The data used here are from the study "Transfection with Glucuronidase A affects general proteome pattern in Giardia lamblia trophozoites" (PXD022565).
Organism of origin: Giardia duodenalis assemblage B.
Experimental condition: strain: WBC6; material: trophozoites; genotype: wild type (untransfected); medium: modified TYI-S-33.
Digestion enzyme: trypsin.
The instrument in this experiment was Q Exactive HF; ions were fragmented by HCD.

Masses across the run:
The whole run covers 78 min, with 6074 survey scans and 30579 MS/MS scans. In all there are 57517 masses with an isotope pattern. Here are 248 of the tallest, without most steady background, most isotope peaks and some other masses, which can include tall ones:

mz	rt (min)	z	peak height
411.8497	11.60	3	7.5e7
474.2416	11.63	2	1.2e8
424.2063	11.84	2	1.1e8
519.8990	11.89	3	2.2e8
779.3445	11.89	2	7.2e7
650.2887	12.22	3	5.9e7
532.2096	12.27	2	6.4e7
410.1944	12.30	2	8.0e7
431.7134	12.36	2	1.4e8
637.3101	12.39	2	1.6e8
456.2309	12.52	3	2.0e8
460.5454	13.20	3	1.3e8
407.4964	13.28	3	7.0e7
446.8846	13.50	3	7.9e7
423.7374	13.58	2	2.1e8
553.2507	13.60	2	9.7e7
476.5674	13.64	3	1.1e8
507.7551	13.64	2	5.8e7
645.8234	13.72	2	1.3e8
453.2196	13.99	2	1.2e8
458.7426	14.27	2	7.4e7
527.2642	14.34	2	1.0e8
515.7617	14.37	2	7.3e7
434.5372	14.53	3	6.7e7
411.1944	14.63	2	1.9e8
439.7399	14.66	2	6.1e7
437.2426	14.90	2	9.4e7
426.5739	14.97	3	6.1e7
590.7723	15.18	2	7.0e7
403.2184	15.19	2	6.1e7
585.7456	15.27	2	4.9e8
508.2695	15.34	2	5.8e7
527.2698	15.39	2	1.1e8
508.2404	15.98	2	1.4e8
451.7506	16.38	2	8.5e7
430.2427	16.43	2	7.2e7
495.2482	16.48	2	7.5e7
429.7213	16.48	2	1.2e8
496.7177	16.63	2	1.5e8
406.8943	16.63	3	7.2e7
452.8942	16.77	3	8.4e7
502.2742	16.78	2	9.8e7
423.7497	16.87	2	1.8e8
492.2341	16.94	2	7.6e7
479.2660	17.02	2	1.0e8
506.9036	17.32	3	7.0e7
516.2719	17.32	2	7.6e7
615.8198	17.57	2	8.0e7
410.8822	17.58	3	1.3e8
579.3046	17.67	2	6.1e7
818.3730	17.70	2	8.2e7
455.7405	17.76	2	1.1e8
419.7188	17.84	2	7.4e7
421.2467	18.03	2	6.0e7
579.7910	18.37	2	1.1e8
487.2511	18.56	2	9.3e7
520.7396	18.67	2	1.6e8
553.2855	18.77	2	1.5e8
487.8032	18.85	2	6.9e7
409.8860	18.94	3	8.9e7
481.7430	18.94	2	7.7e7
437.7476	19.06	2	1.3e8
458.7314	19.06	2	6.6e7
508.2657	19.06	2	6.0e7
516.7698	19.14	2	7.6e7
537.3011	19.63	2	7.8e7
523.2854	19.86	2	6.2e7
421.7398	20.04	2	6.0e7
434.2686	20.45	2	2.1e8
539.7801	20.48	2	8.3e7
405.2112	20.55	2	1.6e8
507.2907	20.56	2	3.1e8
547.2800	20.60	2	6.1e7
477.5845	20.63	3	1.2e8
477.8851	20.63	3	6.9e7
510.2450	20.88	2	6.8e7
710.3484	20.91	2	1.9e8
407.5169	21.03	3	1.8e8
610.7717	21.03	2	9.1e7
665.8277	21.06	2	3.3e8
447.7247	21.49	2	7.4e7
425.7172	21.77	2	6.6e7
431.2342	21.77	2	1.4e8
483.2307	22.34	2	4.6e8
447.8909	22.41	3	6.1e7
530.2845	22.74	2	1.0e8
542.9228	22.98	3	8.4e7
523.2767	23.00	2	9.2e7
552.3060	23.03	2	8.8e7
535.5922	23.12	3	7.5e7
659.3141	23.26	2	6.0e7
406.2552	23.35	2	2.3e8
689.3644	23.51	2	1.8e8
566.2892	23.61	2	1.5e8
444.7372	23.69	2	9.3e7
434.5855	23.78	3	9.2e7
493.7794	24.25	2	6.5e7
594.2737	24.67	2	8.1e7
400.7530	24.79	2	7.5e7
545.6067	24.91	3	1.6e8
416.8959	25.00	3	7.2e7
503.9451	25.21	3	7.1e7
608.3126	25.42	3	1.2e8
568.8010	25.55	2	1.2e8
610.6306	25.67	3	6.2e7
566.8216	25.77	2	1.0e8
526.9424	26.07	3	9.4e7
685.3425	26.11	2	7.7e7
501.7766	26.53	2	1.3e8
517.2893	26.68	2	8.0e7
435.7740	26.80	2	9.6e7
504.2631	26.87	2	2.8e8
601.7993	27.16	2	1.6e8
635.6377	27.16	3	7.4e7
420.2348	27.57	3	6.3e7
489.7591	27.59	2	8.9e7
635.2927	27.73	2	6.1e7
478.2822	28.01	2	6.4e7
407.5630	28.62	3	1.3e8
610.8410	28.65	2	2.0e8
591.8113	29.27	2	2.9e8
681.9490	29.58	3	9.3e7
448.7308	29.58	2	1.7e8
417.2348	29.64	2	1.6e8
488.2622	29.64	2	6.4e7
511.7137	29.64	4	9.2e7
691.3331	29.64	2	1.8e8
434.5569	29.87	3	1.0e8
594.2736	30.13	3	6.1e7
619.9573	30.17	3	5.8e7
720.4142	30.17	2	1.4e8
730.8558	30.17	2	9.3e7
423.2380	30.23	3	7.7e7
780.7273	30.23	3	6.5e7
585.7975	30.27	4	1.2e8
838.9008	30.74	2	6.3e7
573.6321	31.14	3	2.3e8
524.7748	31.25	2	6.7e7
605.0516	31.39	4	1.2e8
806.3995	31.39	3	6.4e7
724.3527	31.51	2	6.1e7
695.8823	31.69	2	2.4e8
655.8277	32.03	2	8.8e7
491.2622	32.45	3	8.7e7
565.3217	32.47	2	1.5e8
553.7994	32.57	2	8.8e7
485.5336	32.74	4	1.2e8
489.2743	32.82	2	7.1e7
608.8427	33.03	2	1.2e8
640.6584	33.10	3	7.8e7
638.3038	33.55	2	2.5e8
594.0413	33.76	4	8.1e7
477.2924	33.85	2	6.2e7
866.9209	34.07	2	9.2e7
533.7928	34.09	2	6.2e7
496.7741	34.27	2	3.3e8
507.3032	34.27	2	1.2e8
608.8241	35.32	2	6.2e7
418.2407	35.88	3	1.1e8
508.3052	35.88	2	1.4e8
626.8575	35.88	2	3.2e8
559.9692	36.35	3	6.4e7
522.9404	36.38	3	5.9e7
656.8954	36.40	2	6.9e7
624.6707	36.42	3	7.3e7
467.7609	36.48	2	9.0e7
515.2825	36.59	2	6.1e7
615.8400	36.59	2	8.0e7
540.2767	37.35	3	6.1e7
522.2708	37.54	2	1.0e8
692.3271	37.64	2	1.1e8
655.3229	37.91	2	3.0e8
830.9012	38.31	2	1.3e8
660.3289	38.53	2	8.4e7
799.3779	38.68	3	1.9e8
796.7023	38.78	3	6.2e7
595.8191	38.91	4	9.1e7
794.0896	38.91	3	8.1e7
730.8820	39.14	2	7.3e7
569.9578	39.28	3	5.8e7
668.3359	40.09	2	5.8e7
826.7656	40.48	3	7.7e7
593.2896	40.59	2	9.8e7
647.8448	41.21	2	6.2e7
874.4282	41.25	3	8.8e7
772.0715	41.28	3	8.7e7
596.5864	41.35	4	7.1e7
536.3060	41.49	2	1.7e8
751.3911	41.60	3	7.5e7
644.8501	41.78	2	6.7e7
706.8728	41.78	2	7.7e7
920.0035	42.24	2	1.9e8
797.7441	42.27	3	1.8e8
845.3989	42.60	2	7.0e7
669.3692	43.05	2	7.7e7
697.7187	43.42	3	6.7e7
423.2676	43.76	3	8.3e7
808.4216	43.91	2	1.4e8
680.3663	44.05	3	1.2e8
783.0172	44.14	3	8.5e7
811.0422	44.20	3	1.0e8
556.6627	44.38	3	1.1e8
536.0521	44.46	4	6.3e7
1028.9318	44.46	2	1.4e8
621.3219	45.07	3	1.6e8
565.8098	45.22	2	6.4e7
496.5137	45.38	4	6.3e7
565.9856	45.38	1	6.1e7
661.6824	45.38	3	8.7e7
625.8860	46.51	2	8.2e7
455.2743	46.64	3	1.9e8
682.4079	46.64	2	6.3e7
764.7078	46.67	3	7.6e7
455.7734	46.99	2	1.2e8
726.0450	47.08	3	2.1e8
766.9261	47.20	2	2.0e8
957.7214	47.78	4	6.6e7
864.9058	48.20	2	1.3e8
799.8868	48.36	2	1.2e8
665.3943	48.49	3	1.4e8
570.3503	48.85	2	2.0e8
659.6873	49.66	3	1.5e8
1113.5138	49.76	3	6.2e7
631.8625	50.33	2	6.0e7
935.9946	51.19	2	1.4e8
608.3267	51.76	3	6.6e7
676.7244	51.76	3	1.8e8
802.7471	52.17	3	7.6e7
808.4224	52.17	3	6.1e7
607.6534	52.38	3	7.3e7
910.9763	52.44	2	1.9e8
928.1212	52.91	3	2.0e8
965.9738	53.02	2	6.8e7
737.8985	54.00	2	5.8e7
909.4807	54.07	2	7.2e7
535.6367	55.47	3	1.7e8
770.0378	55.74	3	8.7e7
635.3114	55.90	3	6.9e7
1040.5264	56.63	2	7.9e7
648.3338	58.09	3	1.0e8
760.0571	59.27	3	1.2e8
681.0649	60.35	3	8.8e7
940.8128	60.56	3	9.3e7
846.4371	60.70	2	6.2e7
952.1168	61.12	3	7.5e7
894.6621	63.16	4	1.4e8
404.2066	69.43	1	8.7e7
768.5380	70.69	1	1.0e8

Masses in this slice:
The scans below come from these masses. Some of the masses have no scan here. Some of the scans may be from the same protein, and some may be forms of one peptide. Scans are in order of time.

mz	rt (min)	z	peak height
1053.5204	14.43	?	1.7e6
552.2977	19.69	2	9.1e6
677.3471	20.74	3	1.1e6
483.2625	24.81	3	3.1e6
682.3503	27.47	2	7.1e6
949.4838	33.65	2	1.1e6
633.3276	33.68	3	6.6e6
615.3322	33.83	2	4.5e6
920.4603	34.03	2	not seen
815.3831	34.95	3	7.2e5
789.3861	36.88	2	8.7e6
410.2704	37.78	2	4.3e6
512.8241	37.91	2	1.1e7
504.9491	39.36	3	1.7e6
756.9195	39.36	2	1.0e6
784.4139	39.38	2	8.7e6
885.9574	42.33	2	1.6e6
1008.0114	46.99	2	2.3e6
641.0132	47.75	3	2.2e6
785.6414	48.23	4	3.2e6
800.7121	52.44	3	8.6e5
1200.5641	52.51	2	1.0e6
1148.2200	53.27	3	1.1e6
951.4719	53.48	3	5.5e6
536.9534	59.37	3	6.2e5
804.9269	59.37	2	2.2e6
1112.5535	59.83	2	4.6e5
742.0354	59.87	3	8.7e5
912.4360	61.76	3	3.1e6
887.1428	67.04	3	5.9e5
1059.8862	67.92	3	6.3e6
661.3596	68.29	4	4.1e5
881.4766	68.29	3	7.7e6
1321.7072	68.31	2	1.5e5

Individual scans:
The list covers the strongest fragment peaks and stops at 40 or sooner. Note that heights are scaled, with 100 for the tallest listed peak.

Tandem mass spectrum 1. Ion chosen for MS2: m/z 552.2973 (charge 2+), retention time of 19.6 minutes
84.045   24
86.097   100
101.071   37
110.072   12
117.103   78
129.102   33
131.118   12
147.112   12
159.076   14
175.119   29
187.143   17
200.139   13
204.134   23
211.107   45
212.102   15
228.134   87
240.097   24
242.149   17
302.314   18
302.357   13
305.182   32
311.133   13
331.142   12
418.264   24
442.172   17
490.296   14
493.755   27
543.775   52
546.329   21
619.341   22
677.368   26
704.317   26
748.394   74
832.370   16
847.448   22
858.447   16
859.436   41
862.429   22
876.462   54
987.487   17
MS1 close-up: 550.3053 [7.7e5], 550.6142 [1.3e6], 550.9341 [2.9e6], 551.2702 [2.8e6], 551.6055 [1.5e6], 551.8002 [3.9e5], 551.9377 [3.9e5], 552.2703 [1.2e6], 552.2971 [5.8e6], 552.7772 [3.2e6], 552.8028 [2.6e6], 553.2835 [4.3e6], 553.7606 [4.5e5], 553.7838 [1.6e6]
Fragment matches: 84.045 imm. Q-NH3, 86.097 imm. L/I, 101.071 imm. Q, 129.102 y1-H2O, 147.112 y1, 159.076 internal-TG, 200.139 a2, 204.134 y2, 211.107 b2-NH3, 228.134 b2, 242.149 internal-QL, 305.182 y3, 331.142 internal-QAM, 418.264 y4, 493.755 y9-H2O 2+, 543.775 precursor-NH3 2+, 546.329 y5, 677.368 y6, 748.394 y7, 858.447 y8-H2O, 859.436 y8-NH3, 876.462 y8, 987.487 y9-NH3
Proposed peptide: VQQAMQLTGK [firm]
Protein: Pyruvate kinase (QR46_0195, A0A132P076)

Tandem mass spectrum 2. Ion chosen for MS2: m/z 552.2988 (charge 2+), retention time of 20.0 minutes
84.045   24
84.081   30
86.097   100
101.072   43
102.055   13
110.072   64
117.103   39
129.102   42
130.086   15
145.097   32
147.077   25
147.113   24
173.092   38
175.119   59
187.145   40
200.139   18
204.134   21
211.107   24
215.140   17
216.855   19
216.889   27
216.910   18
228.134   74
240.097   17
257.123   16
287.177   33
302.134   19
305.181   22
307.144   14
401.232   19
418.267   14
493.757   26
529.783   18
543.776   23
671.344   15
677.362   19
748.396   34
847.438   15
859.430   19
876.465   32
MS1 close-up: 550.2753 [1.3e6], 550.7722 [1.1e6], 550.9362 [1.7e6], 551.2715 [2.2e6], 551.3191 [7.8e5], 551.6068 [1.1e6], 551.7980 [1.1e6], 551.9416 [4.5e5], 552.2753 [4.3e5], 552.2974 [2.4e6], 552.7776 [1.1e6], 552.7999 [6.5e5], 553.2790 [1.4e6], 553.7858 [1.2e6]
Same precursor as scan 1 and at about the same time. Shared peaks include scan 1's b2, y1, y2, y3, y4, y6, y7 and y8.
Fragment matches: 84.045 imm. Q-NH3, 84.081 imm. K-NH3, 86.097 imm. L/I, 101.072 imm. Q, 129.102 y1-H2O, 130.086 y1-NH3, 147.113 y1, 187.145 internal-LT-CO, 200.139 a2, 204.134 y2, 211.107 b2-NH3, 215.140 internal-LT, 228.134 b2, 257.123 internal-QQ, 305.181 y3, 418.267 y4, 493.757 y9-H2O 2+, 543.776 precursor-NH3 2+, 677.362 y6, 748.396 y7, 859.430 y8-NH3, 876.465 y8
Proposed peptide: VQQAMQLTGK [firm]
Protein: Pyruvate kinase (QR46_0195, A0A132P076)

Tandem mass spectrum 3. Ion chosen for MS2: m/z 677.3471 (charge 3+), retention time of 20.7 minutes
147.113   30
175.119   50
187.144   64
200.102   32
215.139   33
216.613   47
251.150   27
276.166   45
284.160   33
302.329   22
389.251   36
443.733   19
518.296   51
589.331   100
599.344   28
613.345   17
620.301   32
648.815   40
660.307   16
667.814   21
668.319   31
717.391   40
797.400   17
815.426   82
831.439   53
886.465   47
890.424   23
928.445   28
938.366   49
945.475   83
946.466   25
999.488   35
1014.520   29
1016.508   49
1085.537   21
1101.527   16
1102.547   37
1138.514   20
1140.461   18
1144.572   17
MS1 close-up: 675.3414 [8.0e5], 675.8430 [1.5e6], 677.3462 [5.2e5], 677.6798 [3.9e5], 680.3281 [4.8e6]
Fragment matches: 175.119 y1, 187.144 internal-IT-CO, 200.102 internal-AQ, 215.139 internal-IT, 276.166 y2, 389.251 y3, 443.733 b9 2+, 518.296 y4, 589.331 y5, 599.344 b6, 648.815 b13-NH3 2+, 717.391 y6, 815.426 b8, 831.439 y7, 886.465 b9, 945.475 y8, 999.488 y9-NH3, 1014.520 b10, 1016.508 y9, 1144.572 y10
Proposed peptide: KVNGSLSEAQANNQAEITR [firm]

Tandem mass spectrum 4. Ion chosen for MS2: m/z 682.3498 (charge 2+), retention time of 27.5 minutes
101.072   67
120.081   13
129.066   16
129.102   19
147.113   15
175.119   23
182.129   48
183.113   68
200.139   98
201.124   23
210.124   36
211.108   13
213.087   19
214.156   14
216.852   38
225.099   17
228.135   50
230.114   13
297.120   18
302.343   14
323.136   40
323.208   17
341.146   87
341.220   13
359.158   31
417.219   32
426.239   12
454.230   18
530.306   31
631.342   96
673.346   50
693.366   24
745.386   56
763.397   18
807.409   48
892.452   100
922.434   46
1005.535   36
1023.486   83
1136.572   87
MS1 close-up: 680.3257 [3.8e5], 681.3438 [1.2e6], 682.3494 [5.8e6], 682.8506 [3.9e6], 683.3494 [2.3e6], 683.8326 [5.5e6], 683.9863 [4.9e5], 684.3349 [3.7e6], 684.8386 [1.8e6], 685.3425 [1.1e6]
Fragment matches: 101.072 a1, 175.119 y1, 200.139 a2, 210.124 b2-H2O, 211.108 b2-NH3, 228.135 b2, 323.208 b3-H2O, 341.220 b3, 417.219 y3, 530.306 y4, 673.346 precursor-H2O 2+, 693.366 y5, 807.409 y6, 922.434 y7, 1023.486 y8, 1136.572 y9
Proposed peptide: QVLTDNYINQR [firm]
Protein: Pyruvate kinase (QR46_0195, A0A132P076)

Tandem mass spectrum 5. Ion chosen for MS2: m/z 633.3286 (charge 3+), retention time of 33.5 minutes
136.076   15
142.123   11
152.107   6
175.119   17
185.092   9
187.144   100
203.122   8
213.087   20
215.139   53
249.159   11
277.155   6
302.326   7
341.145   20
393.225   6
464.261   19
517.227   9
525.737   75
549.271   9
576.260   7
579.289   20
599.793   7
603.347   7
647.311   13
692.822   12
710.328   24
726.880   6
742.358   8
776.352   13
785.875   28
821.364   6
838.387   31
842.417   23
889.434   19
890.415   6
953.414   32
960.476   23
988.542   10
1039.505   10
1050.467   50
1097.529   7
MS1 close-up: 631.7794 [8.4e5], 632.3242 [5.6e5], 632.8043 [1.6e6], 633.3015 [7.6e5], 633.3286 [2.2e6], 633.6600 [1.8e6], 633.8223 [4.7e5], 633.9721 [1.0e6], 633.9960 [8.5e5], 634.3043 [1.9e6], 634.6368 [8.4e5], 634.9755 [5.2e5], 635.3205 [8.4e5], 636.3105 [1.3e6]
Fragment matches: 175.119 y1, 187.144 a2, 215.139 b2, 549.271 y10 2+, 599.793 y11 2+, 647.311 y6, 692.822 y13 2+, 742.358 y14 2+, 776.352 y7, 785.875 y15 2+, 842.417 y16 2+, 889.434 y8, 960.476 y9, 1097.529 y10
Proposed peptide: TLISVADTHALESGQAER [good]
Protein: Pyruvate kinase (QR46_0195, A0A132P076)

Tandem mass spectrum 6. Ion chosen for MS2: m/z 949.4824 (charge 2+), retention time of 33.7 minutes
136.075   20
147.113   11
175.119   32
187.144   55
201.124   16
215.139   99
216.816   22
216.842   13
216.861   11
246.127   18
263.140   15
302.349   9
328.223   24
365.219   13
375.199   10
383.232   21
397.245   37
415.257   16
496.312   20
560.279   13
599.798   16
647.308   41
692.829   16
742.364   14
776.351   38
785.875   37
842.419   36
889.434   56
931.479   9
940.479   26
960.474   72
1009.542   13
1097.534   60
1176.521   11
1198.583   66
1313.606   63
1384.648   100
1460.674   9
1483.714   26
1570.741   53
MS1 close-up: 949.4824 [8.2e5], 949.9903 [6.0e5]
The same neutral mass as scan 5, in a different charge state and at about the same time. Shared peaks include scan 5's y8, y9, y10, y11 2+, y13 2+, y14 2+, y15 2+ and y16 2+.
Fragment matches: 175.119 y1, 187.144 a2, 201.124 internal-IS, 215.139 b2, 328.223 b3, 375.199 y3, 397.245 b4-H2O, 415.257 b4, 496.312 b5-H2O, 560.279 y5, 599.798 y11 2+, 647.308 y6, 692.829 y13 2+, 742.364 y14 2+, 776.351 y7, 785.875 y15 2+, 842.419 y16 2+, 889.434 y8, 940.479 precursor-H2O 2+, 960.474 y9, 1009.542 b10, 1097.534 y10, 1198.583 y11, 1313.606 y12, 1384.648 y13, 1483.714 y14, 1570.741 y15
Proposed peptide: TLISVADTHALESGQAER [firm]
Protein: Pyruvate kinase (QR46_0195, A0A132P076)

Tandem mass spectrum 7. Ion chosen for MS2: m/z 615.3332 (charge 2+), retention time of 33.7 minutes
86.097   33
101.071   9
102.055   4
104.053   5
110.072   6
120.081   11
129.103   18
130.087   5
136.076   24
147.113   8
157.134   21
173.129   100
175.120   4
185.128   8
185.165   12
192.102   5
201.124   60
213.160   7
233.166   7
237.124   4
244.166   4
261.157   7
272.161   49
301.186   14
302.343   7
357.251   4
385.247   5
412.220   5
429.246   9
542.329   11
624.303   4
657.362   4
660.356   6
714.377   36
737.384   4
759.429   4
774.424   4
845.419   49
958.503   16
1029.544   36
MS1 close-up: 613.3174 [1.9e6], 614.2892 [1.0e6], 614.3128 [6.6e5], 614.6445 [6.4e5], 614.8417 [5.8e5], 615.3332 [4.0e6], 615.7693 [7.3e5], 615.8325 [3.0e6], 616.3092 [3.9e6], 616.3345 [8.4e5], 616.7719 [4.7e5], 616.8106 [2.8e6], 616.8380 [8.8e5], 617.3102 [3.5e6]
Fragment matches: 86.097 imm. L/I, 101.071 imm. Q, 104.053 imm. M, 129.103 y1-H2O, 130.087 y1-NH3, 147.113 y1, 157.134 internal-AI-CO, 173.129 a2, 185.128 internal-AI, 201.124 b2, 244.166 y2, 272.161 b3, 301.186 y3, 357.251 a4, 385.247 b4, 412.220 y4-NH3, 429.246 y4, 542.329 y5, 657.362 y6, 714.377 y7, 845.419 y8, 958.503 y9, 1029.544 y10
Proposed peptide: TVAIMGDIQGPK [firm]
Protein: Pyruvate kinase (QR46_0195, A0A132P076)

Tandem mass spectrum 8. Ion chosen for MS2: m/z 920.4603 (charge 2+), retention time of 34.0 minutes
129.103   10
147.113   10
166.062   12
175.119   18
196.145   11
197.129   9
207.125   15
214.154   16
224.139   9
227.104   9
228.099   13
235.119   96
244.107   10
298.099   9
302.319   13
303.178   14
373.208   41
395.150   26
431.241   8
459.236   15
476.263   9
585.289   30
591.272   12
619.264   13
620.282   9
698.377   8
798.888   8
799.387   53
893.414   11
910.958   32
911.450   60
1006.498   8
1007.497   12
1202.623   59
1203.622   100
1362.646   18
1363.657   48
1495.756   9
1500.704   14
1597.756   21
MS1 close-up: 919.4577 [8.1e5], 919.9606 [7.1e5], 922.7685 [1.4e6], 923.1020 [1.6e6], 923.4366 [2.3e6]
Fragment matches: 175.119 y1, 214.154 a2, 224.139 b2-H2O, 303.178 y2, 395.150 internal-PHC[Carbamidomethyl], 459.236 b4-NH3, 476.263 b4, 591.272 internal-PHC[Carbamidomethyl]PV, 619.264 b5-NH3, 798.888 y13 2+, 799.387 y13 2+ isotope, 893.414 y7, 1006.498 y8, 1007.497 y8 isotope, 1202.623 y10, 1203.622 y10 isotope, 1362.646 y11, 1363.657 y11 isotope
Proposed peptide: QLPHC[Carbamidomethyl]PVLC[Carbamidomethyl]ITSEQR isolated at M+2 [firm]
Protein: Pyruvate kinase (QR46_0195, A0A132P076)

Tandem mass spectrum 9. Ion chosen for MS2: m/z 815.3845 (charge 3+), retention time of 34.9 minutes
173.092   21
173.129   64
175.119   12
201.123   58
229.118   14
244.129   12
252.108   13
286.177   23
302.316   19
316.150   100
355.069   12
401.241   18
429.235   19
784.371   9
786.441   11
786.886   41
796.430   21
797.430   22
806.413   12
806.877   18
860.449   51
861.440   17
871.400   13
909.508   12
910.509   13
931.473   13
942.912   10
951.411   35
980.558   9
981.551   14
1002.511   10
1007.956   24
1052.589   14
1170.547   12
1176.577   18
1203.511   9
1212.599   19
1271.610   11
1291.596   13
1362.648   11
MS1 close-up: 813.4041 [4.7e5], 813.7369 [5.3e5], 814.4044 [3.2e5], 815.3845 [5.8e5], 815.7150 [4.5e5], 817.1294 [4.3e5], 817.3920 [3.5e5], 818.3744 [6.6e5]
Fragment matches: 173.129 a2, 201.123 b2, 229.118 internal-LD, 316.150 b3, 401.241 a4, 429.235 b4, 806.877 y16 2+, 860.449 y8, 871.400 y17 2+, 931.473 y9, 942.912 y18-NH3 2+, 951.411 y18 2+, 1002.511 y10, 1007.956 y19 2+, 1176.577 y12, 1291.596 y13, 1362.648 y14
Proposed peptide: SLDILC[Carbamidomethyl]ESYADSSAAPSKENASK isolated at M+1 [firm]

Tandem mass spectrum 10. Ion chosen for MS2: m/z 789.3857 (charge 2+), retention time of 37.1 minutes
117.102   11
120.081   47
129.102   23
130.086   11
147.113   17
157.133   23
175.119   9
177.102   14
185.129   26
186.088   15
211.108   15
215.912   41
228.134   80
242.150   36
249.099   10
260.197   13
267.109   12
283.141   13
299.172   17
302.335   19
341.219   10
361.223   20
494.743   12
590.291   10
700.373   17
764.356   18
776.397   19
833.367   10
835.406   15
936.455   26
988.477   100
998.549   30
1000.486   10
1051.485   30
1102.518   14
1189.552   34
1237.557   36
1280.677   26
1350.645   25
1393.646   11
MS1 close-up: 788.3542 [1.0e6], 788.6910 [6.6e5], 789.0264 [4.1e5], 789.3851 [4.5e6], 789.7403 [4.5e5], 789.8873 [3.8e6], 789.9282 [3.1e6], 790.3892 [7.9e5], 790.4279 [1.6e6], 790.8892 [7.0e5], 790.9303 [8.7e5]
Fragment matches: 120.081 imm. F, 129.102 y1-H2O, 130.086 y1-NH3, 147.113 y1, 157.133 a2, 185.129 b2, 242.150 b3, 260.197 y2, 494.743 y8 2+, 590.291 b6, 776.397 y6, 988.477 y8, 1102.518 y9, 1393.646 y12
Proposed peptide: IAGFSNPDNC[Carbamidomethyl]IELK [firm]
Protein: Pyruvate kinase (QR46_0195, A0A132P076)

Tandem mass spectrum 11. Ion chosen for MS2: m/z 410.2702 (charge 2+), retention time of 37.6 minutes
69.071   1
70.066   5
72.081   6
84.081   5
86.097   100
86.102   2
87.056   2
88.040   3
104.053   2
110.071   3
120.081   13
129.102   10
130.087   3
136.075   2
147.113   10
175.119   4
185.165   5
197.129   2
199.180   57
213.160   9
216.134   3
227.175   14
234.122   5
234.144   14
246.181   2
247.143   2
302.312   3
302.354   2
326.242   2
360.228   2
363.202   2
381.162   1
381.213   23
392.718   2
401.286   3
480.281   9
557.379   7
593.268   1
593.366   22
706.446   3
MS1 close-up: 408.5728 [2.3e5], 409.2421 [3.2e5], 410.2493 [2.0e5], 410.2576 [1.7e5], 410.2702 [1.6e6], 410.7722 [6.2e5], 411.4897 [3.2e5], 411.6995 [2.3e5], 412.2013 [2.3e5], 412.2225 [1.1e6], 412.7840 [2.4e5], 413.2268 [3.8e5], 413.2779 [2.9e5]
Fragment matches: 72.081 imm. V, 84.081 imm. K-NH3, 86.097 imm. L/I, 120.081 imm. F, 129.102 y1-H2O, 130.087 y1-NH3, 147.113 y1, 185.165 internal-IV-CO, 199.180 a2, 213.160 internal-IV, 216.134 y2-H2O, 227.175 b2, 234.144 y2, 247.143 internal-VF, 326.242 internal-IIV, 360.228 internal-IVF, 363.202 y3-H2O, 381.213 y3, 480.281 y4, 593.366 y5, 706.446 y6
Proposed peptide: LIIVFSK [firm]
Protein: Pyruvate kinase (QR46_0195, A0A132P076)

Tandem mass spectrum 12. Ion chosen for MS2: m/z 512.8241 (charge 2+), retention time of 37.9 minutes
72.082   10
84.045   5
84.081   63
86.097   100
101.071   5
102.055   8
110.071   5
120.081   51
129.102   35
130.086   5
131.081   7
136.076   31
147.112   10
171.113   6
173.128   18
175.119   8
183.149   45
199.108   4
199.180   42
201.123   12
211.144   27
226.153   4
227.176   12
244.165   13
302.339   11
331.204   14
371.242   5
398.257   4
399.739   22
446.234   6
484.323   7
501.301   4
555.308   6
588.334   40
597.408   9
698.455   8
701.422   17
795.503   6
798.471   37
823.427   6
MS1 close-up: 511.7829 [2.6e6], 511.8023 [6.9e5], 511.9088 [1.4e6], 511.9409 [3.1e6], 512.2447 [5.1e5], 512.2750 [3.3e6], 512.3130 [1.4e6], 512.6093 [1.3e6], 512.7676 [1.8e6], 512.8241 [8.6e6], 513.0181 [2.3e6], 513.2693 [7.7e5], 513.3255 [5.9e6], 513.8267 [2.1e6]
Fragment matches: 84.081 imm. K-NH3, 86.097 imm. L/I, 129.102 y1-H2O, 130.086 y1-NH3, 147.112 y1, 171.113 internal-GL, 173.128 internal-LS-CO, 183.149 internal-LP-CO, 199.180 a2, 201.123 internal-LS, 211.144 internal-LP, 226.153 y2-H2O, 227.176 b2, 244.165 y2, 399.739 y8 2+, 501.301 y5, 588.334 y6, 701.422 y7, 798.471 y8
Proposed peptide: ILPLSGLSPK [firm]
Protein: Pyruvate kinase (QR46_0195, A0A132P076)

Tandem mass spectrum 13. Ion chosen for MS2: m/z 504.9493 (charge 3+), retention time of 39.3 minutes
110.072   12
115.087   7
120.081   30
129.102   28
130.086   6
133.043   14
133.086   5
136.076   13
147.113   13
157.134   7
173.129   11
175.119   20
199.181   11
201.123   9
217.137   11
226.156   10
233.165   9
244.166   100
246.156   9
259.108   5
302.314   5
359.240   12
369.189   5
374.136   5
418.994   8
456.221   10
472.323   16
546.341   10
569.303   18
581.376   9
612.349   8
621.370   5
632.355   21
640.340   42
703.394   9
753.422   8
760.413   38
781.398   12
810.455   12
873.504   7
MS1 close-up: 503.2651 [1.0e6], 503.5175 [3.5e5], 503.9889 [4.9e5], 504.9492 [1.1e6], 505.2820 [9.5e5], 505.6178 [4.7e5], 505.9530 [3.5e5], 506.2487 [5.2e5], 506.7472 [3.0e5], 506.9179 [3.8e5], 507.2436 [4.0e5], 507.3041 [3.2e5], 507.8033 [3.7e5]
Fragment matches: 133.043 imm. C(cam), 175.119 y1, 246.156 y2, 359.240 y3, 369.189 b3, 456.221 b4, 472.323 y4, 569.303 b5, 612.349 a6, 632.355 y5, 640.340 b6, 703.394 y6, 753.422 b7, 760.413 y7, 810.455 b8, 873.504 y8
Proposed peptide: RPDSIALGAC[Carbamidomethyl]LLAR [firm]
Protein: Pyruvate kinase (QR46_0195, A0A132P076)

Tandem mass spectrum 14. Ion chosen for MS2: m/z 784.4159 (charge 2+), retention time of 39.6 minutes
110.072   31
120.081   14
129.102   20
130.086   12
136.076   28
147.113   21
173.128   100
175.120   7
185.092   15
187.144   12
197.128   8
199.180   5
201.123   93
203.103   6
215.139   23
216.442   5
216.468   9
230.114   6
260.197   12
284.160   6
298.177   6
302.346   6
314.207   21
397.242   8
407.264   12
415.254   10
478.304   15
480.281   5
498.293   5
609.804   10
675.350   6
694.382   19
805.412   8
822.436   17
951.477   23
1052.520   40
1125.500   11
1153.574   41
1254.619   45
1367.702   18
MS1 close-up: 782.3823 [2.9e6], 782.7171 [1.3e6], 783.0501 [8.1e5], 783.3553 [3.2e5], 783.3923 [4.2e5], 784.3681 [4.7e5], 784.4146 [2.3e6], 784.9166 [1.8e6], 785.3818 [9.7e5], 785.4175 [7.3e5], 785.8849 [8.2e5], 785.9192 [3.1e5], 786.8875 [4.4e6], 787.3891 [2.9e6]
Fragment matches: 120.081 imm. F, 129.102 y1-H2O, 130.086 y1-NH3, 147.113 y1, 173.128 a2, 185.092 internal-TT-H2O, 187.144 internal-LT-CO, 197.128 internal-LT-H2O, 201.123 b2, 203.103 internal-TT, 215.139 internal-LT, 260.197 y2, 314.207 b3, 397.242 b4-H2O, 407.264 y3, 415.254 b4, 478.304 y4, 498.293 b5-H2O, 675.350 y12-H2O 2+, 694.382 y6, 805.412 y7-NH3, 822.436 y7, 951.477 y8, 1052.520 y9, 1153.574 y10, 1254.619 y11, 1367.702 y12
Proposed peptide: SILTTTEQSEAFIK [firm]
Protein: Pyruvate kinase (QR46_0195, A0A132P076)

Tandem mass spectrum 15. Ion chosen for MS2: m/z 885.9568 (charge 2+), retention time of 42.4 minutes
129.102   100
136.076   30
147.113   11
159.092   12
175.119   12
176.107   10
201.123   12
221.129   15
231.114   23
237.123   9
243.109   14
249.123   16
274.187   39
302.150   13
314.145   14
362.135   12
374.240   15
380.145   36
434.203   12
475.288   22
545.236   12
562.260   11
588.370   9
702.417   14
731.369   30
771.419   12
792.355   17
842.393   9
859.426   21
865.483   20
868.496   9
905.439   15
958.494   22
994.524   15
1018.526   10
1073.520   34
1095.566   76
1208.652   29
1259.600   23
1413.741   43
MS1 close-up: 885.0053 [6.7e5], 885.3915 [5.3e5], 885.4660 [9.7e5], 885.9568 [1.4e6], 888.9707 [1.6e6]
Fragment matches: 129.102 y1-H2O, 136.076 imm. Y, 147.113 y1, 221.129 a2, 231.114 b2-H2O, 243.109 internal-NQ, 249.123 b2, 302.150 b3-H2O, 314.145 internal-ANQ, 374.240 y3, 434.203 b4, 475.288 y4, 545.236 b5-NH3, 562.260 b5, 588.370 y5, 702.417 y6, 865.483 y7, 905.439 b8, 994.524 y8, 1095.566 y9, 1208.652 y10
Proposed peptide: FTANQITEYNLTNLK isolated at M+1 [firm]
Protein: Pyruvate kinase (QR46_0195, A0A132P076)

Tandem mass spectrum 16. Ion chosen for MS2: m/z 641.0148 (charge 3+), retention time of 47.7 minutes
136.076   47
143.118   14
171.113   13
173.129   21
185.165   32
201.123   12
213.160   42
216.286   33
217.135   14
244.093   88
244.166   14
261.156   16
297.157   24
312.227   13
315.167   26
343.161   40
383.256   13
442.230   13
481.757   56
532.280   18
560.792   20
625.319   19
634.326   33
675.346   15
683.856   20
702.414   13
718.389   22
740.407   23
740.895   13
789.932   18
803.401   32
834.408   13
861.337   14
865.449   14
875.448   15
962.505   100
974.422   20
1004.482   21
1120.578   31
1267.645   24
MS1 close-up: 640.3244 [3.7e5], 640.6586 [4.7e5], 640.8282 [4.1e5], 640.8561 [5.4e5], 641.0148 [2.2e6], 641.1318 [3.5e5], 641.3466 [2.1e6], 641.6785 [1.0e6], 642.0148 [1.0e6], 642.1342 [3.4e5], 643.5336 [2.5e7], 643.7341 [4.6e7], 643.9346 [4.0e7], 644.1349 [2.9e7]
Fragment matches: 143.118 internal-AV-CO, 171.113 internal-AV, 185.165 internal-VL-CO, 213.160 internal-VL, 244.093 b3, 312.227 internal-VVL, 315.167 a4, 343.161 b4, 442.230 b5, 481.757 y8 2+, 532.280 y9 2+, 560.792 y10 2+, 625.319 y11-H2O 2+, 634.326 y11 2+, 675.346 y12-NH3 2+, 683.856 y12 2+, 718.389 y6, 740.407 y13 2+, 789.932 y14 2+, 865.449 y7, 962.505 y8, 1120.578 y10, 1267.645 y11
Proposed peptide: GDAVVLVFGTPFSDVNRK [good]
Protein: Pyruvate kinase (QR46_0195, A0A132P076)

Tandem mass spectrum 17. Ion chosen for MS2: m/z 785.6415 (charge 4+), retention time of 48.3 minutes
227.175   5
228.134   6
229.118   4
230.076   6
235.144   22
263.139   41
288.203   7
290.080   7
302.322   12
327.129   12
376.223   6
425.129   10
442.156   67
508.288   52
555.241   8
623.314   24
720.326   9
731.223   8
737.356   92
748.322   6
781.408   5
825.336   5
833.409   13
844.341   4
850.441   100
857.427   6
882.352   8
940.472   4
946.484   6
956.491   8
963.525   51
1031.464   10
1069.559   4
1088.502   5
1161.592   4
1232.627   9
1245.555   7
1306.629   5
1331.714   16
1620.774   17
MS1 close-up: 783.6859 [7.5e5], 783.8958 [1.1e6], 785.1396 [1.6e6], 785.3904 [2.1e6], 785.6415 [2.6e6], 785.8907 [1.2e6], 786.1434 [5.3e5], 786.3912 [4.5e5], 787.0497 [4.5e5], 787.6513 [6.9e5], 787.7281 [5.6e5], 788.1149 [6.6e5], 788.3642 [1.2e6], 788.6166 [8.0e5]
Fragment matches: 227.175 internal-II, 228.134 internal-LN, 229.118 internal-DI, 230.076 internal-ND, 235.144 a2, 263.139 b2, 288.203 y2, 290.080 internal-C[Carbamidomethyl]E, 327.129 internal-PND, 376.223 b3, 442.156 internal-PNDD, 508.288 y4, 555.241 internal-PNDDI, 623.314 y5, 720.326 y6-NH3, 737.356 y6, 833.409 y7-NH3, 850.441 y7, 963.525 y8, 1031.464 b17 2+, 1306.629 b22-H2O 2+, 1331.714 b11, 1620.774 b13
Proposed peptide: VYLPHKEFFAVC[Carbamidomethyl]EPNDDIILNDGYIR isolated at M+2 [good] / VYLPHKEFFAVC[Carbamidomethyl]EPN[Deamidated]DDIILNDGYIR isolated at M+1 [speculative]
Protein: Pyruvate kinase (QR46_0195, A0A132P076)

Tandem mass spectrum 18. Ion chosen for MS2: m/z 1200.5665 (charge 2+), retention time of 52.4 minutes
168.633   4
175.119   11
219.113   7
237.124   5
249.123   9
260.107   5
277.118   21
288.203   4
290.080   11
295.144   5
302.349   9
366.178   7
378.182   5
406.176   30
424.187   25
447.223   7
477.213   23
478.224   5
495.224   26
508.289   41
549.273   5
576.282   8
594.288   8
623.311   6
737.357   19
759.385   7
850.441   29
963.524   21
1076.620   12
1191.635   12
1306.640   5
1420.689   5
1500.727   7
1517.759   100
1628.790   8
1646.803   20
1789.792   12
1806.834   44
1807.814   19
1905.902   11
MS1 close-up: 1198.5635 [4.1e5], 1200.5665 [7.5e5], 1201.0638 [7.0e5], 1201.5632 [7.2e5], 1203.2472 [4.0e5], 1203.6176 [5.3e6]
Fragment matches: 175.119 y1, 219.113 internal-FA, 249.123 a2, 260.107 internal-VC[Carbamidomethyl], 277.118 b2, 288.203 y2, 290.080 internal-C[Carbamidomethyl]E, 295.144 internal-FF, 406.176 b3-H2O, 424.187 b3, 477.213 b4-H2O, 495.224 b4, 508.289 y4, 576.282 b5-H2O, 594.288 b5, 623.311 y5, 737.357 y6, 759.385 y13 2+, 850.441 y7, 963.524 y8, 1076.620 y9, 1191.635 y10, 1500.727 y13-NH3, 1517.759 y13, 1628.790 y14-H2O, 1646.803 y14, 1789.792 y15-NH3, 1806.834 y15, 1905.902 y16
Proposed peptide: EFFAVC[Carbamidomethyl]EPNDDIILNDGYIR [firm]
Protein: Pyruvate kinase (QR46_0195, A0A132P076)

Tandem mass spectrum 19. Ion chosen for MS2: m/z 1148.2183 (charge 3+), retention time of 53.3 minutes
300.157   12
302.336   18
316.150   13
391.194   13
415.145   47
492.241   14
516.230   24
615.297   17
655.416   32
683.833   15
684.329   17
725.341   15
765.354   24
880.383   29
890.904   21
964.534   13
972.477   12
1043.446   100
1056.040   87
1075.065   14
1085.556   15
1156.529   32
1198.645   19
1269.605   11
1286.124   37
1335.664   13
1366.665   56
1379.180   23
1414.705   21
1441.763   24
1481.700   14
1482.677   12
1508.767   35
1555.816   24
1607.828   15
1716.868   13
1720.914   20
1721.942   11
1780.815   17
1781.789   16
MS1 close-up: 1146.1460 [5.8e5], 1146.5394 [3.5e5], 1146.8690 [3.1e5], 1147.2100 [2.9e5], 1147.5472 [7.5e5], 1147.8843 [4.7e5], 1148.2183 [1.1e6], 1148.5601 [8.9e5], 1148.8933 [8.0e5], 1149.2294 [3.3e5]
Fragment matches: 300.157 b3, 316.150 internal-VTD, 516.230 b5, 615.297 b6, 655.416 y6, 964.534 y9, 1075.065 y22 2+, 1286.124 y25 2+, 1335.664 y26 2+, 1379.180 y27 2+, 1414.705 y28 2+, 1508.767 y15, 1607.828 y16, 1720.914 y17
Proposed peptide: AEVTDVASVC[Carbamidomethyl]FDGANSVLVTAETAAGHDPVNVVK [good]
Protein: Pyruvate kinase (QR46_0195, A0A132P076)

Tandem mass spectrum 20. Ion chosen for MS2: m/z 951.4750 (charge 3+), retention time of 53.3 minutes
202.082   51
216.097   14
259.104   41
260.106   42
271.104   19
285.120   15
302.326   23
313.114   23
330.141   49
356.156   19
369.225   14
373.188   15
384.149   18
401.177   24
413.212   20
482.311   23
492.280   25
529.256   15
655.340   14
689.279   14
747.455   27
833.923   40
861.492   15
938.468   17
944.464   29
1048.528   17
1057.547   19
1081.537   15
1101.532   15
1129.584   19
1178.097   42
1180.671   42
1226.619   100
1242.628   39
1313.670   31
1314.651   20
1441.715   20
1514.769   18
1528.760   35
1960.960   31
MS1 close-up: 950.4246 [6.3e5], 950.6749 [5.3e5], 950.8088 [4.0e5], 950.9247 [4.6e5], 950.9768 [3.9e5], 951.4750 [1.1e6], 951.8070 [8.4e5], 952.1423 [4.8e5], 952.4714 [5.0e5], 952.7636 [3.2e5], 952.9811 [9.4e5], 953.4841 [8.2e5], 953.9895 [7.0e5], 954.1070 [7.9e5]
Fragment matches: 202.082 b2, 216.097 internal-SGA, 259.104 b3, 313.114 b4-NH3, 330.141 b4, 384.149 b5-NH3, 401.177 b5, 492.280 internal-PPPSL, 747.455 y6, 861.492 y7, 1129.584 y20 2+, 1178.097 y21 2+, 1226.619 y22 2+, 1514.769 y13, 1960.960 y17
Proposed peptide: NSGAAPPPSLPSFDSFTGNFNPSIFKR [good]

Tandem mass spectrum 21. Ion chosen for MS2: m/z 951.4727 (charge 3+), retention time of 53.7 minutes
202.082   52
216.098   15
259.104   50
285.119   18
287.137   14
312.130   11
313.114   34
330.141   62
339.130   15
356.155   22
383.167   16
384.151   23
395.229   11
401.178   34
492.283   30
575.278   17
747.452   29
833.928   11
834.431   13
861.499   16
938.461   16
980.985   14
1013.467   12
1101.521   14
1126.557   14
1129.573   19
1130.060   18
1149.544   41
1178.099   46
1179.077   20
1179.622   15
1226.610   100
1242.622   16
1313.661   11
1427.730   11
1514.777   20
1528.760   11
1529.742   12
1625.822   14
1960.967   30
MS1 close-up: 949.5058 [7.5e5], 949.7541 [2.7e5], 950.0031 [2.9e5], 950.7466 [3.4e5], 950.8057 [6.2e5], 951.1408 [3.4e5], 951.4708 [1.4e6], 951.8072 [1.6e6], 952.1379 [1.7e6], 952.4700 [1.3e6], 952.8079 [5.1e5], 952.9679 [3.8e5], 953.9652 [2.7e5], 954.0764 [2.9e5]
Same precursor as scan 20 and at about the same time. Shared peaks include that scan's b5, y6, y7, y13, y17, y20 2+, y21 2+ and y22 2+.
Fragment matches: 202.082 b2, 216.098 internal-SGA, 259.104 b3, 287.137 internal-SGAA, 312.130 b4-H2O, 313.114 b4-NH3, 330.141 b4, 383.167 b5-H2O, 384.151 b5-NH3, 395.229 internal-PPSL, 401.178 b5, 492.283 internal-PPPSL, 747.452 y6, 861.499 y7, 980.985 y17 2+, 1129.573 y20 2+, 1178.099 y21 2+, 1179.622 y10, 1226.610 y22 2+, 1427.730 y12, 1514.777 y13, 1960.967 y17
Proposed peptide: NSGAAPPPSLPSFDSFTGNFNPSIFKR [good]

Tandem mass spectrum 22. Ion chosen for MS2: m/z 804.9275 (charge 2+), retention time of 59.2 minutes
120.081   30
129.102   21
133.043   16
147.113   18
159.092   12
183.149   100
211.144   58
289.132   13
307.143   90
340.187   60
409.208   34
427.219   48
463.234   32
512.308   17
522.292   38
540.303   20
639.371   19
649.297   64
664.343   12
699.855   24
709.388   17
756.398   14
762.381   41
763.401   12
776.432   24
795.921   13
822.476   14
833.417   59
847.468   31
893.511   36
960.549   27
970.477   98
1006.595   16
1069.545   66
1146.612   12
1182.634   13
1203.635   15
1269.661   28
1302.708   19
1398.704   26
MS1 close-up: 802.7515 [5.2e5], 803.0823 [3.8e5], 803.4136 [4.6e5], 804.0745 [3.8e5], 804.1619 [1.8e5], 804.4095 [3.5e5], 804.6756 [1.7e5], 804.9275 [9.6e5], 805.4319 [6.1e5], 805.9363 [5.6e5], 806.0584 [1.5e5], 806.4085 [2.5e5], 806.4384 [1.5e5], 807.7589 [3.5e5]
Fragment matches: 120.081 imm. F, 129.102 y1-H2O, 147.113 y1, 159.092 imm. W, 709.388 y6, 795.921 precursor-H2O 2+, 822.476 y7, 893.511 y8, 1006.595 y9
Proposed peptide: LGMDWIALSFVQTK [good]
Protein: Pyruvate kinase (QR46_0195, A0A132P076)

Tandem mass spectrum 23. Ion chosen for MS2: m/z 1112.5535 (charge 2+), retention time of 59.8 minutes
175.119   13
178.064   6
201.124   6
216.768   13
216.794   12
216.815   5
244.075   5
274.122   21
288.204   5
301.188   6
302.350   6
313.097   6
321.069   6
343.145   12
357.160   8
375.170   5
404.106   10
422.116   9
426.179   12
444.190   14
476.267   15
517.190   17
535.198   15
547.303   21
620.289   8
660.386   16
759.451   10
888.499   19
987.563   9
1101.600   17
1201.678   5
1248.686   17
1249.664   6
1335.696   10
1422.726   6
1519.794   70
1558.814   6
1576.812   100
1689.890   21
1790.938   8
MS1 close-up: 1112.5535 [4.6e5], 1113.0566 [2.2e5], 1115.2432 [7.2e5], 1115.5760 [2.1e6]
Fragment matches: 175.119 y1, 274.122 b2, 288.204 y2, 321.069 internal-C[Carbamidomethyl]C[Carbamidomethyl], 357.160 internal-C[Carbamidomethyl]TL-H2O, 375.170 internal-C[Carbamidomethyl]TL, 404.106 internal-C[Carbamidomethyl]C[Carbamidomethyl]T-H2O, 422.116 internal-C[Carbamidomethyl]C[Carbamidomethyl]T, 476.267 y4, 517.190 b4-H2O, 535.198 b4, 547.303 y5, 660.386 y6, 759.451 y7, 888.499 y8, 987.563 y9, 1101.600 y10, 1248.686 y11, 1335.696 y12, 1422.726 y13, 1519.794 y14, 1558.814 y15-H2O, 1576.812 y15, 1689.890 y16, 1790.938 y17
Proposed peptide: IC[Carbamidomethyl]C[Carbamidomethyl]TLGPSSFNVEVIAGMIR [firm]
Protein: Pyruvate kinase (QR46_0195, A0A132P076)

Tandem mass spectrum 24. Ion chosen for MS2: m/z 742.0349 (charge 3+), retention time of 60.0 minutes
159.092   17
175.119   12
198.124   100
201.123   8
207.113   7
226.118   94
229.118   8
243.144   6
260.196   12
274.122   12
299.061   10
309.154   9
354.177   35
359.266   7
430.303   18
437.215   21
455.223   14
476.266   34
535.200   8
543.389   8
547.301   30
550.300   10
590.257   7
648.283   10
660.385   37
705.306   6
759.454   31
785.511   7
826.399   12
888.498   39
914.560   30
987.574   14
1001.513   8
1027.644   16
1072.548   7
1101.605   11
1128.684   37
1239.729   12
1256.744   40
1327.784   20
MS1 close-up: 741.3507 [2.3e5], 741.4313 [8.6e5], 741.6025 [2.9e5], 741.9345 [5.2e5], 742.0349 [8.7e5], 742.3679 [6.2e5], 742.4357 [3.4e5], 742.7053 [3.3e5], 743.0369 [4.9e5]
The same neutral mass as scan 23, at another charge and at about the same time. Recurring here: scan 23's y1, y4, y5, y6, y7, y8, y9 and y10.
Fragment matches: 175.119 y1, 274.122 b2, 476.266 y4, 535.200 b4, 547.301 y5, 648.283 b5, 660.385 y6, 705.306 b6, 759.454 y7, 888.498 y8, 987.574 y9, 1101.605 y10
Proposed peptide: IC[Carbamidomethyl]C[Carbamidomethyl]TLGPSSFNVEVIAGMIR [firm]
Protein: Pyruvate kinase (QR46_0195, A0A132P076)

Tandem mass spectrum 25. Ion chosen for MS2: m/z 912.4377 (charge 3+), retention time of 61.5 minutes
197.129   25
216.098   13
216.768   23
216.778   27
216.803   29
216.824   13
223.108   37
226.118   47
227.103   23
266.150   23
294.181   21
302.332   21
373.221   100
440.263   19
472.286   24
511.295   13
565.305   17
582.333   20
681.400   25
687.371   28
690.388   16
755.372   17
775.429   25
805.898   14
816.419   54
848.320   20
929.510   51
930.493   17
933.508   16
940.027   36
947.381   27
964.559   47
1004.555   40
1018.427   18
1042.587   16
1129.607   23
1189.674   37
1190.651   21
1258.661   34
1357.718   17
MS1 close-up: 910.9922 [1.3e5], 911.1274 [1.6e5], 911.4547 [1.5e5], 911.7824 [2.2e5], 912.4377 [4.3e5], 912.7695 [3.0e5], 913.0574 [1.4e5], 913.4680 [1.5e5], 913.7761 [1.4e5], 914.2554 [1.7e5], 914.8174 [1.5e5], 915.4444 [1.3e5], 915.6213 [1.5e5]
Fragment matches: 373.221 y3, 472.286 y4, 565.305 y10 2+, 687.371 y6, 816.419 y7, 848.320 b7, 929.510 y8, 947.381 b8, 1018.427 b9, 1042.587 y9, 1129.607 y10, 1258.661 y11, 1357.718 y12
Proposed peptide: YHGC[Carbamidomethyl]QAMVATQMVESLIENTVPTR [firm]
Protein: Pyruvate kinase (QR46_0195, A0A132P076)

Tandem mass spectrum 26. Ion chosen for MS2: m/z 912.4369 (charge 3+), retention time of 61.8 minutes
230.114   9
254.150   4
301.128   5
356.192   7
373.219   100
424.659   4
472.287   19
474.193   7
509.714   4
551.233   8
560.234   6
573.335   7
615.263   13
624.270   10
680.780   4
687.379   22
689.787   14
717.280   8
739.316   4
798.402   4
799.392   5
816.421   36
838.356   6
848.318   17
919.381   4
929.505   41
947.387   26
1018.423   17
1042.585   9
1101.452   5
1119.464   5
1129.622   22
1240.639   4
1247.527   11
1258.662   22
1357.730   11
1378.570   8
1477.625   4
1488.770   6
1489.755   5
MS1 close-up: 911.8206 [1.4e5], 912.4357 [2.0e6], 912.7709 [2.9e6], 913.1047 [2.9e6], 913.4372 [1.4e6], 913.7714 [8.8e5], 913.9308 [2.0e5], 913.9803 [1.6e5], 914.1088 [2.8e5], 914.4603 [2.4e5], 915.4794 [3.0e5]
The same precursor as scan 25 and at about the same time. The peaks in common include that scan's y4, y6, y7, y8, y9, y10, y11 and y12.
Fragment matches: 230.114 internal-TQ, 301.128 b2, 356.192 y3-NH3, 373.219 y3, 424.659 b7 2+, 472.287 y4, 474.193 b8 2+, 509.714 b9 2+, 551.233 b10-H2O 2+, 560.234 b10 2+, 573.335 y5, 615.263 b11-H2O 2+, 624.270 b11 2+, 680.780 b12-H2O 2+, 687.379 y6, 689.787 b12 2+, 717.280 b6, 739.316 b13 2+, 798.402 y7-H2O, 799.392 y7-NH3, 816.421 y7, 838.356 b15-H2O 2+, 848.318 b7, 929.505 y8, 947.387 b8, 1018.423 b9, 1042.585 y9, 1101.452 b10-H2O, 1119.464 b10, 1129.622 y10, 1240.639 y11-H2O, 1247.527 b11, 1258.662 y11, 1357.730 y12, 1378.570 b12, 1477.625 b13, 1488.770 y13
Proposed peptide: YHGC[Carbamidomethyl]QAMVATQMVESLIENTVPTR [firm]
Protein: Pyruvate kinase (QR46_0195, A0A132P076)

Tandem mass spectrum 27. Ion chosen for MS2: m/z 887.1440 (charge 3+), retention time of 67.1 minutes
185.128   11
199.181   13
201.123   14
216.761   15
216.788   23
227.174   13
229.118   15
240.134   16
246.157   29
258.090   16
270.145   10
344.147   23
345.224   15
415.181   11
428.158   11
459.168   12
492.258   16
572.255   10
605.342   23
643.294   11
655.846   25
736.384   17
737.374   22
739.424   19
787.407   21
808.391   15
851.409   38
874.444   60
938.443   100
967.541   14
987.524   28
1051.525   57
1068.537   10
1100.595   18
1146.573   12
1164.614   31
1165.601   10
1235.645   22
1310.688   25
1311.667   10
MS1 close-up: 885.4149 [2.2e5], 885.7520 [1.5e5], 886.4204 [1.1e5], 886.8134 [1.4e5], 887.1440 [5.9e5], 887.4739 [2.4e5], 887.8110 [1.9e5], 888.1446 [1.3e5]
Fragment matches: 185.128 internal-IA, 199.181 internal-LL-CO, 201.123 internal-LS, 227.174 internal-LL, 229.118 internal-LD, 246.157 y2, 270.145 internal-PTA, 344.147 internal-DID, 345.224 y3, 415.181 internal-DDIA, 459.168 internal-DIDD, 492.258 y4, 605.342 y5, 655.846 b12 2+, 736.384 y6, 787.407 y7-CH4SO, 851.409 y7, 874.444 y8-CH4SO, 938.443 y8, 967.541 b9, 987.524 y9-CH4SO, 1051.525 y9, 1164.614 y10, 1235.645 y11, 1310.688 b12
Proposed peptide: IEKPTAVLDIDDIALLSDMLM[Oxidation]VAR isolated at M+1 [firm]
Protein: Pyruvate kinase (QR46_0195, A0A132P076)

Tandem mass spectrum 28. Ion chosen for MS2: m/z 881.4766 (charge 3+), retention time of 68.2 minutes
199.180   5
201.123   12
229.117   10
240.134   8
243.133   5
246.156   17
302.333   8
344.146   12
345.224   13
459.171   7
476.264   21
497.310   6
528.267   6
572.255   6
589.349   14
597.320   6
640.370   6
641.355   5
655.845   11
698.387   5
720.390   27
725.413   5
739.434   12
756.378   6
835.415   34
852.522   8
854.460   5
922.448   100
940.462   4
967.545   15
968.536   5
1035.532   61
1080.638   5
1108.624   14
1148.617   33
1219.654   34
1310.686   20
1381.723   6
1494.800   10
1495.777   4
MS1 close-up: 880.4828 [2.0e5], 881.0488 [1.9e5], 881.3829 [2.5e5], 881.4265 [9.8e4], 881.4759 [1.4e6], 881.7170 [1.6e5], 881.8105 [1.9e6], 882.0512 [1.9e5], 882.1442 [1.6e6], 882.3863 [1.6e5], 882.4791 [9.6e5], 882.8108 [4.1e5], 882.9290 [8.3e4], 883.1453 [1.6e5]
Fragment matches: 201.123 internal-LS, 229.117 internal-LD, 243.133 b2, 246.156 y2, 344.146 internal-DID, 345.224 y3, 459.171 internal-DIDD, 476.264 y4, 589.349 y5, 597.320 internal-PTAVLD, 640.370 b6, 655.845 b12 2+, 720.390 y6, 739.434 b7, 835.415 y7, 852.522 b8, 922.448 y8, 967.545 b9, 1035.532 y9, 1080.638 b10, 1148.617 y10, 1219.654 y11, 1310.686 b12, 1494.800 b14
Proposed peptide: IEKPTAVLDIDDIALLSDMLMVAR [firm]
Protein: Pyruvate kinase (QR46_0195, A0A132P076)

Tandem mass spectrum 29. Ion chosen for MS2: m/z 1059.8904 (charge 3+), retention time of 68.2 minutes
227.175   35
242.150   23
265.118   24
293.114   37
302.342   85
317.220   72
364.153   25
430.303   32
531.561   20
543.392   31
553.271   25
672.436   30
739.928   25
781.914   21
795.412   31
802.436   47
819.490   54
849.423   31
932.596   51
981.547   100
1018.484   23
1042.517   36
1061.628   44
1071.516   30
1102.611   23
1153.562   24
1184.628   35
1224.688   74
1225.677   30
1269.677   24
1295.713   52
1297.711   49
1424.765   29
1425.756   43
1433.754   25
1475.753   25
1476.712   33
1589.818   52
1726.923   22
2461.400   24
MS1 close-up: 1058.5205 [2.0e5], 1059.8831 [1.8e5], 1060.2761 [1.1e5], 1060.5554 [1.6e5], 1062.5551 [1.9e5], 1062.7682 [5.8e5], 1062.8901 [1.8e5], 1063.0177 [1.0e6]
Fragment matches: 227.175 b2, 265.118 internal-YE-CO, 293.114 internal-YE, 317.220 y3, 364.153 internal-YEA, 430.303 y4, 543.392 y5, 672.436 y6, 795.412 b15 2+, 802.436 b8, 819.490 y7, 932.596 y8, 1061.628 y9, 1184.628 b12, 1224.688 y10, 1295.713 y11, 1297.711 b13, 1424.765 y12, 1425.756 y12 isotope, 1475.753 y26 2+, 1589.818 b15
Proposed peptide: ILSSASSRPDGLLYEYEAYELFELIGIK isolated at M+1 [firm]

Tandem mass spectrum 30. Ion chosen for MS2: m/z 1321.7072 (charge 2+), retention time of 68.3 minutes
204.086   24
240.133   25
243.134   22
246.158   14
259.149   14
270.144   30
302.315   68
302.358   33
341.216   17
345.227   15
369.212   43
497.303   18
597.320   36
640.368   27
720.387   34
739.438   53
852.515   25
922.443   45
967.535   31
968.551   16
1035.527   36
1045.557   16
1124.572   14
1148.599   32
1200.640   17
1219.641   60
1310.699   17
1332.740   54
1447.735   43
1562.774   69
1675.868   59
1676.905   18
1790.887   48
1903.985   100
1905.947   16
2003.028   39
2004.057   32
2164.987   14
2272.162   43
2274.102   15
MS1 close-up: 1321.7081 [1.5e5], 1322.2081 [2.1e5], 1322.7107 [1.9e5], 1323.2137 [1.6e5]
Same neutral mass as scan 28, in a different charge state and at about the same time. The peaks in common include that scan's b12, y2, y3, y6, y8, y9, y10 and y11.
Fragment matches: 243.134 b2, 246.158 y2, 270.144 internal-PTA, 345.227 y3, 369.212 internal-PTAV, 597.320 internal-PTAVLD, 640.368 b6, 720.387 y6, 739.438 b7, 852.515 b8, 922.443 y8, 967.535 b9, 1035.527 y9, 1148.599 y10, 1200.640 y22 2+, 1219.641 y11, 1310.699 b12, 1332.740 y12, 1562.774 y14, 1675.868 y15, 1790.887 y16, 1903.985 y17, 2003.028 y18, 2272.162 y21
Proposed peptide: IEKPTAVLDIDDIALLSDMLMVAR [firm]
Protein: Pyruvate kinase (QR46_0195, A0A132P076)

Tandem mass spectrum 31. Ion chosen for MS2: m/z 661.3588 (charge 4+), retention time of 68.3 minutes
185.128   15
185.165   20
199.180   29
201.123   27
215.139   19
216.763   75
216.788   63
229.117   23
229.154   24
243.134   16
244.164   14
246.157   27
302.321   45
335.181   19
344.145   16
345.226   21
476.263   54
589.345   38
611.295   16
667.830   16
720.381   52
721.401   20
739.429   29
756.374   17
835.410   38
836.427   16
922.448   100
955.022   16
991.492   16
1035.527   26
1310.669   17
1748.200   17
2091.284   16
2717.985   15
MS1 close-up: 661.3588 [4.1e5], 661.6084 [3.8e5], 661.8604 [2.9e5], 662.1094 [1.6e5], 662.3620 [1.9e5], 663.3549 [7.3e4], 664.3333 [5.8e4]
The same neutral mass as scan 28, at another charge and at about the same time. The peaks in common include that scan's y2, y3, y4, y5, y6, y7, y8 and y9.
Fragment matches: 185.128 internal-IA, 201.123 internal-LS, 215.139 a2, 229.117 internal-LD, 243.134 b2, 246.157 y2, 344.145 internal-DID, 345.226 y3, 476.263 y4, 589.345 y5, 720.381 y6, 739.429 b7, 835.410 y7, 922.448 y8, 1035.527 y9, 1310.669 b12
Proposed peptide: IEKPTAVLDIDDIALLSDMLMVAR [good]
Protein: Pyruvate kinase (QR46_0195, A0A132P076)

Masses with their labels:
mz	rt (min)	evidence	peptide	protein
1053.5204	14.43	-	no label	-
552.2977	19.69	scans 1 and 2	VQQAMQLTGK	Pyruvate kinase (A0A132P076)
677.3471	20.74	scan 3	KVNGSLSEAQANNQAEITR	-
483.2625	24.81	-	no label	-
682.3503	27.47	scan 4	QVLTDNYINQR	Pyruvate kinase (A0A132P076)
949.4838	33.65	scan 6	TLISVADTHALESGQAER	Pyruvate kinase (A0A132P076)
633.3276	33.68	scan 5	TLISVADTHALESGQAER	Pyruvate kinase (A0A132P076)
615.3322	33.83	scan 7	TVAIMGDIQGPK	Pyruvate kinase (A0A132P076)
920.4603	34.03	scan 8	QLPHC[Carbamidomethyl]PVLC[Carbamidomethyl]ITSEQR isolated at M+2	Pyruvate kinase (A0A132P076)
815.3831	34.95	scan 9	SLDILC[Carbamidomethyl]ESYADSSAAPSKENASK isolated at M+1	-
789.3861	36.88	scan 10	IAGFSNPDNC[Carbamidomethyl]IELK	Pyruvate kinase (A0A132P076)
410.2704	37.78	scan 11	LIIVFSK	Pyruvate kinase (A0A132P076)
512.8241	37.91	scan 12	ILPLSGLSPK	Pyruvate kinase (A0A132P076)
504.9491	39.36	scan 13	RPDSIALGAC[Carbamidomethyl]LLAR	Pyruvate kinase (A0A132P076)
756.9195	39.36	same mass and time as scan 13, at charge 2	RPDSIALGAC[Carbamidomethyl]LLAR	Pyruvate kinase (A0A132P076)
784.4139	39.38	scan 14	SILTTTEQSEAFIK	Pyruvate kinase (A0A132P076)
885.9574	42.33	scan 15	FTANQITEYNLTNLK isolated at M+1	Pyruvate kinase (A0A132P076)
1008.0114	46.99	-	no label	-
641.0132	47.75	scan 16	GDAVVLVFGTPFSDVNRK	Pyruvate kinase (A0A132P076)
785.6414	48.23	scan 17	VYLPHKEFFAVC[Carbamidomethyl]EPNDDIILNDGYIR isolated at M+2	Pyruvate kinase (A0A132P076)
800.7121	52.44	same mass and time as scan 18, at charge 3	EFFAVC[Carbamidomethyl]EPNDDIILNDGYIR	Pyruvate kinase (A0A132P076)
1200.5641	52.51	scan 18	EFFAVC[Carbamidomethyl]EPNDDIILNDGYIR	Pyruvate kinase (A0A132P076)
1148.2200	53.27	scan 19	AEVTDVASVC[Carbamidomethyl]FDGANSVLVTAETAAGHDPVNVVK	Pyruvate kinase (A0A132P076)
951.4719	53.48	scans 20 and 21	NSGAAPPPSLPSFDSFTGNFNPSIFKR	-
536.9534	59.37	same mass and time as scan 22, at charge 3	LGMDWIALSFVQTK	Pyruvate kinase (A0A132P076)
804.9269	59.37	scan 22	LGMDWIALSFVQTK	Pyruvate kinase (A0A132P076)
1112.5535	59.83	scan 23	IC[Carbamidomethyl]C[Carbamidomethyl]TLGPSSFNVEVIAGMIR	Pyruvate kinase (A0A132P076)
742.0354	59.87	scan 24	IC[Carbamidomethyl]C[Carbamidomethyl]TLGPSSFNVEVIAGMIR	Pyruvate kinase (A0A132P076)
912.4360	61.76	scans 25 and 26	YHGC[Carbamidomethyl]QAMVATQMVESLIENTVPTR	Pyruvate kinase (A0A132P076)
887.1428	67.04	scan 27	IEKPTAVLDIDDIALLSDMLM[Oxidation]VAR isolated at M+1	Pyruvate kinase (A0A132P076)
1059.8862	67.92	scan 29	ILSSASSRPDGLLYEYEAYELFELIGIK isolated at M+1	-
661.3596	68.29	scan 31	IEKPTAVLDIDDIALLSDMLMVAR	Pyruvate kinase (A0A132P076)
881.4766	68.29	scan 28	IEKPTAVLDIDDIALLSDMLMVAR	Pyruvate kinase (A0A132P076)
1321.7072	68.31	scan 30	IEKPTAVLDIDDIALLSDMLMVAR	Pyruvate kinase (A0A132P076)

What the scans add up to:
- Scans 1, 2, 4, 5, 6, 7, 8, 10, 11, 12, 13, 14, 15, 16, 17, 18, 19, 22, 23, 24, 25, 26, 27, 28, 30 and 31: 19 peptides of Pyruvate kinase (QR46_0195, A0A132P076). These scans cover residues 8-22, 44-63, 88-109, 112-125, 144-169, 204-213, 224-237, 266-289, 314-371, 375-399, 406-419, 425-431, 442-456 and 481-516 of its 555 residues.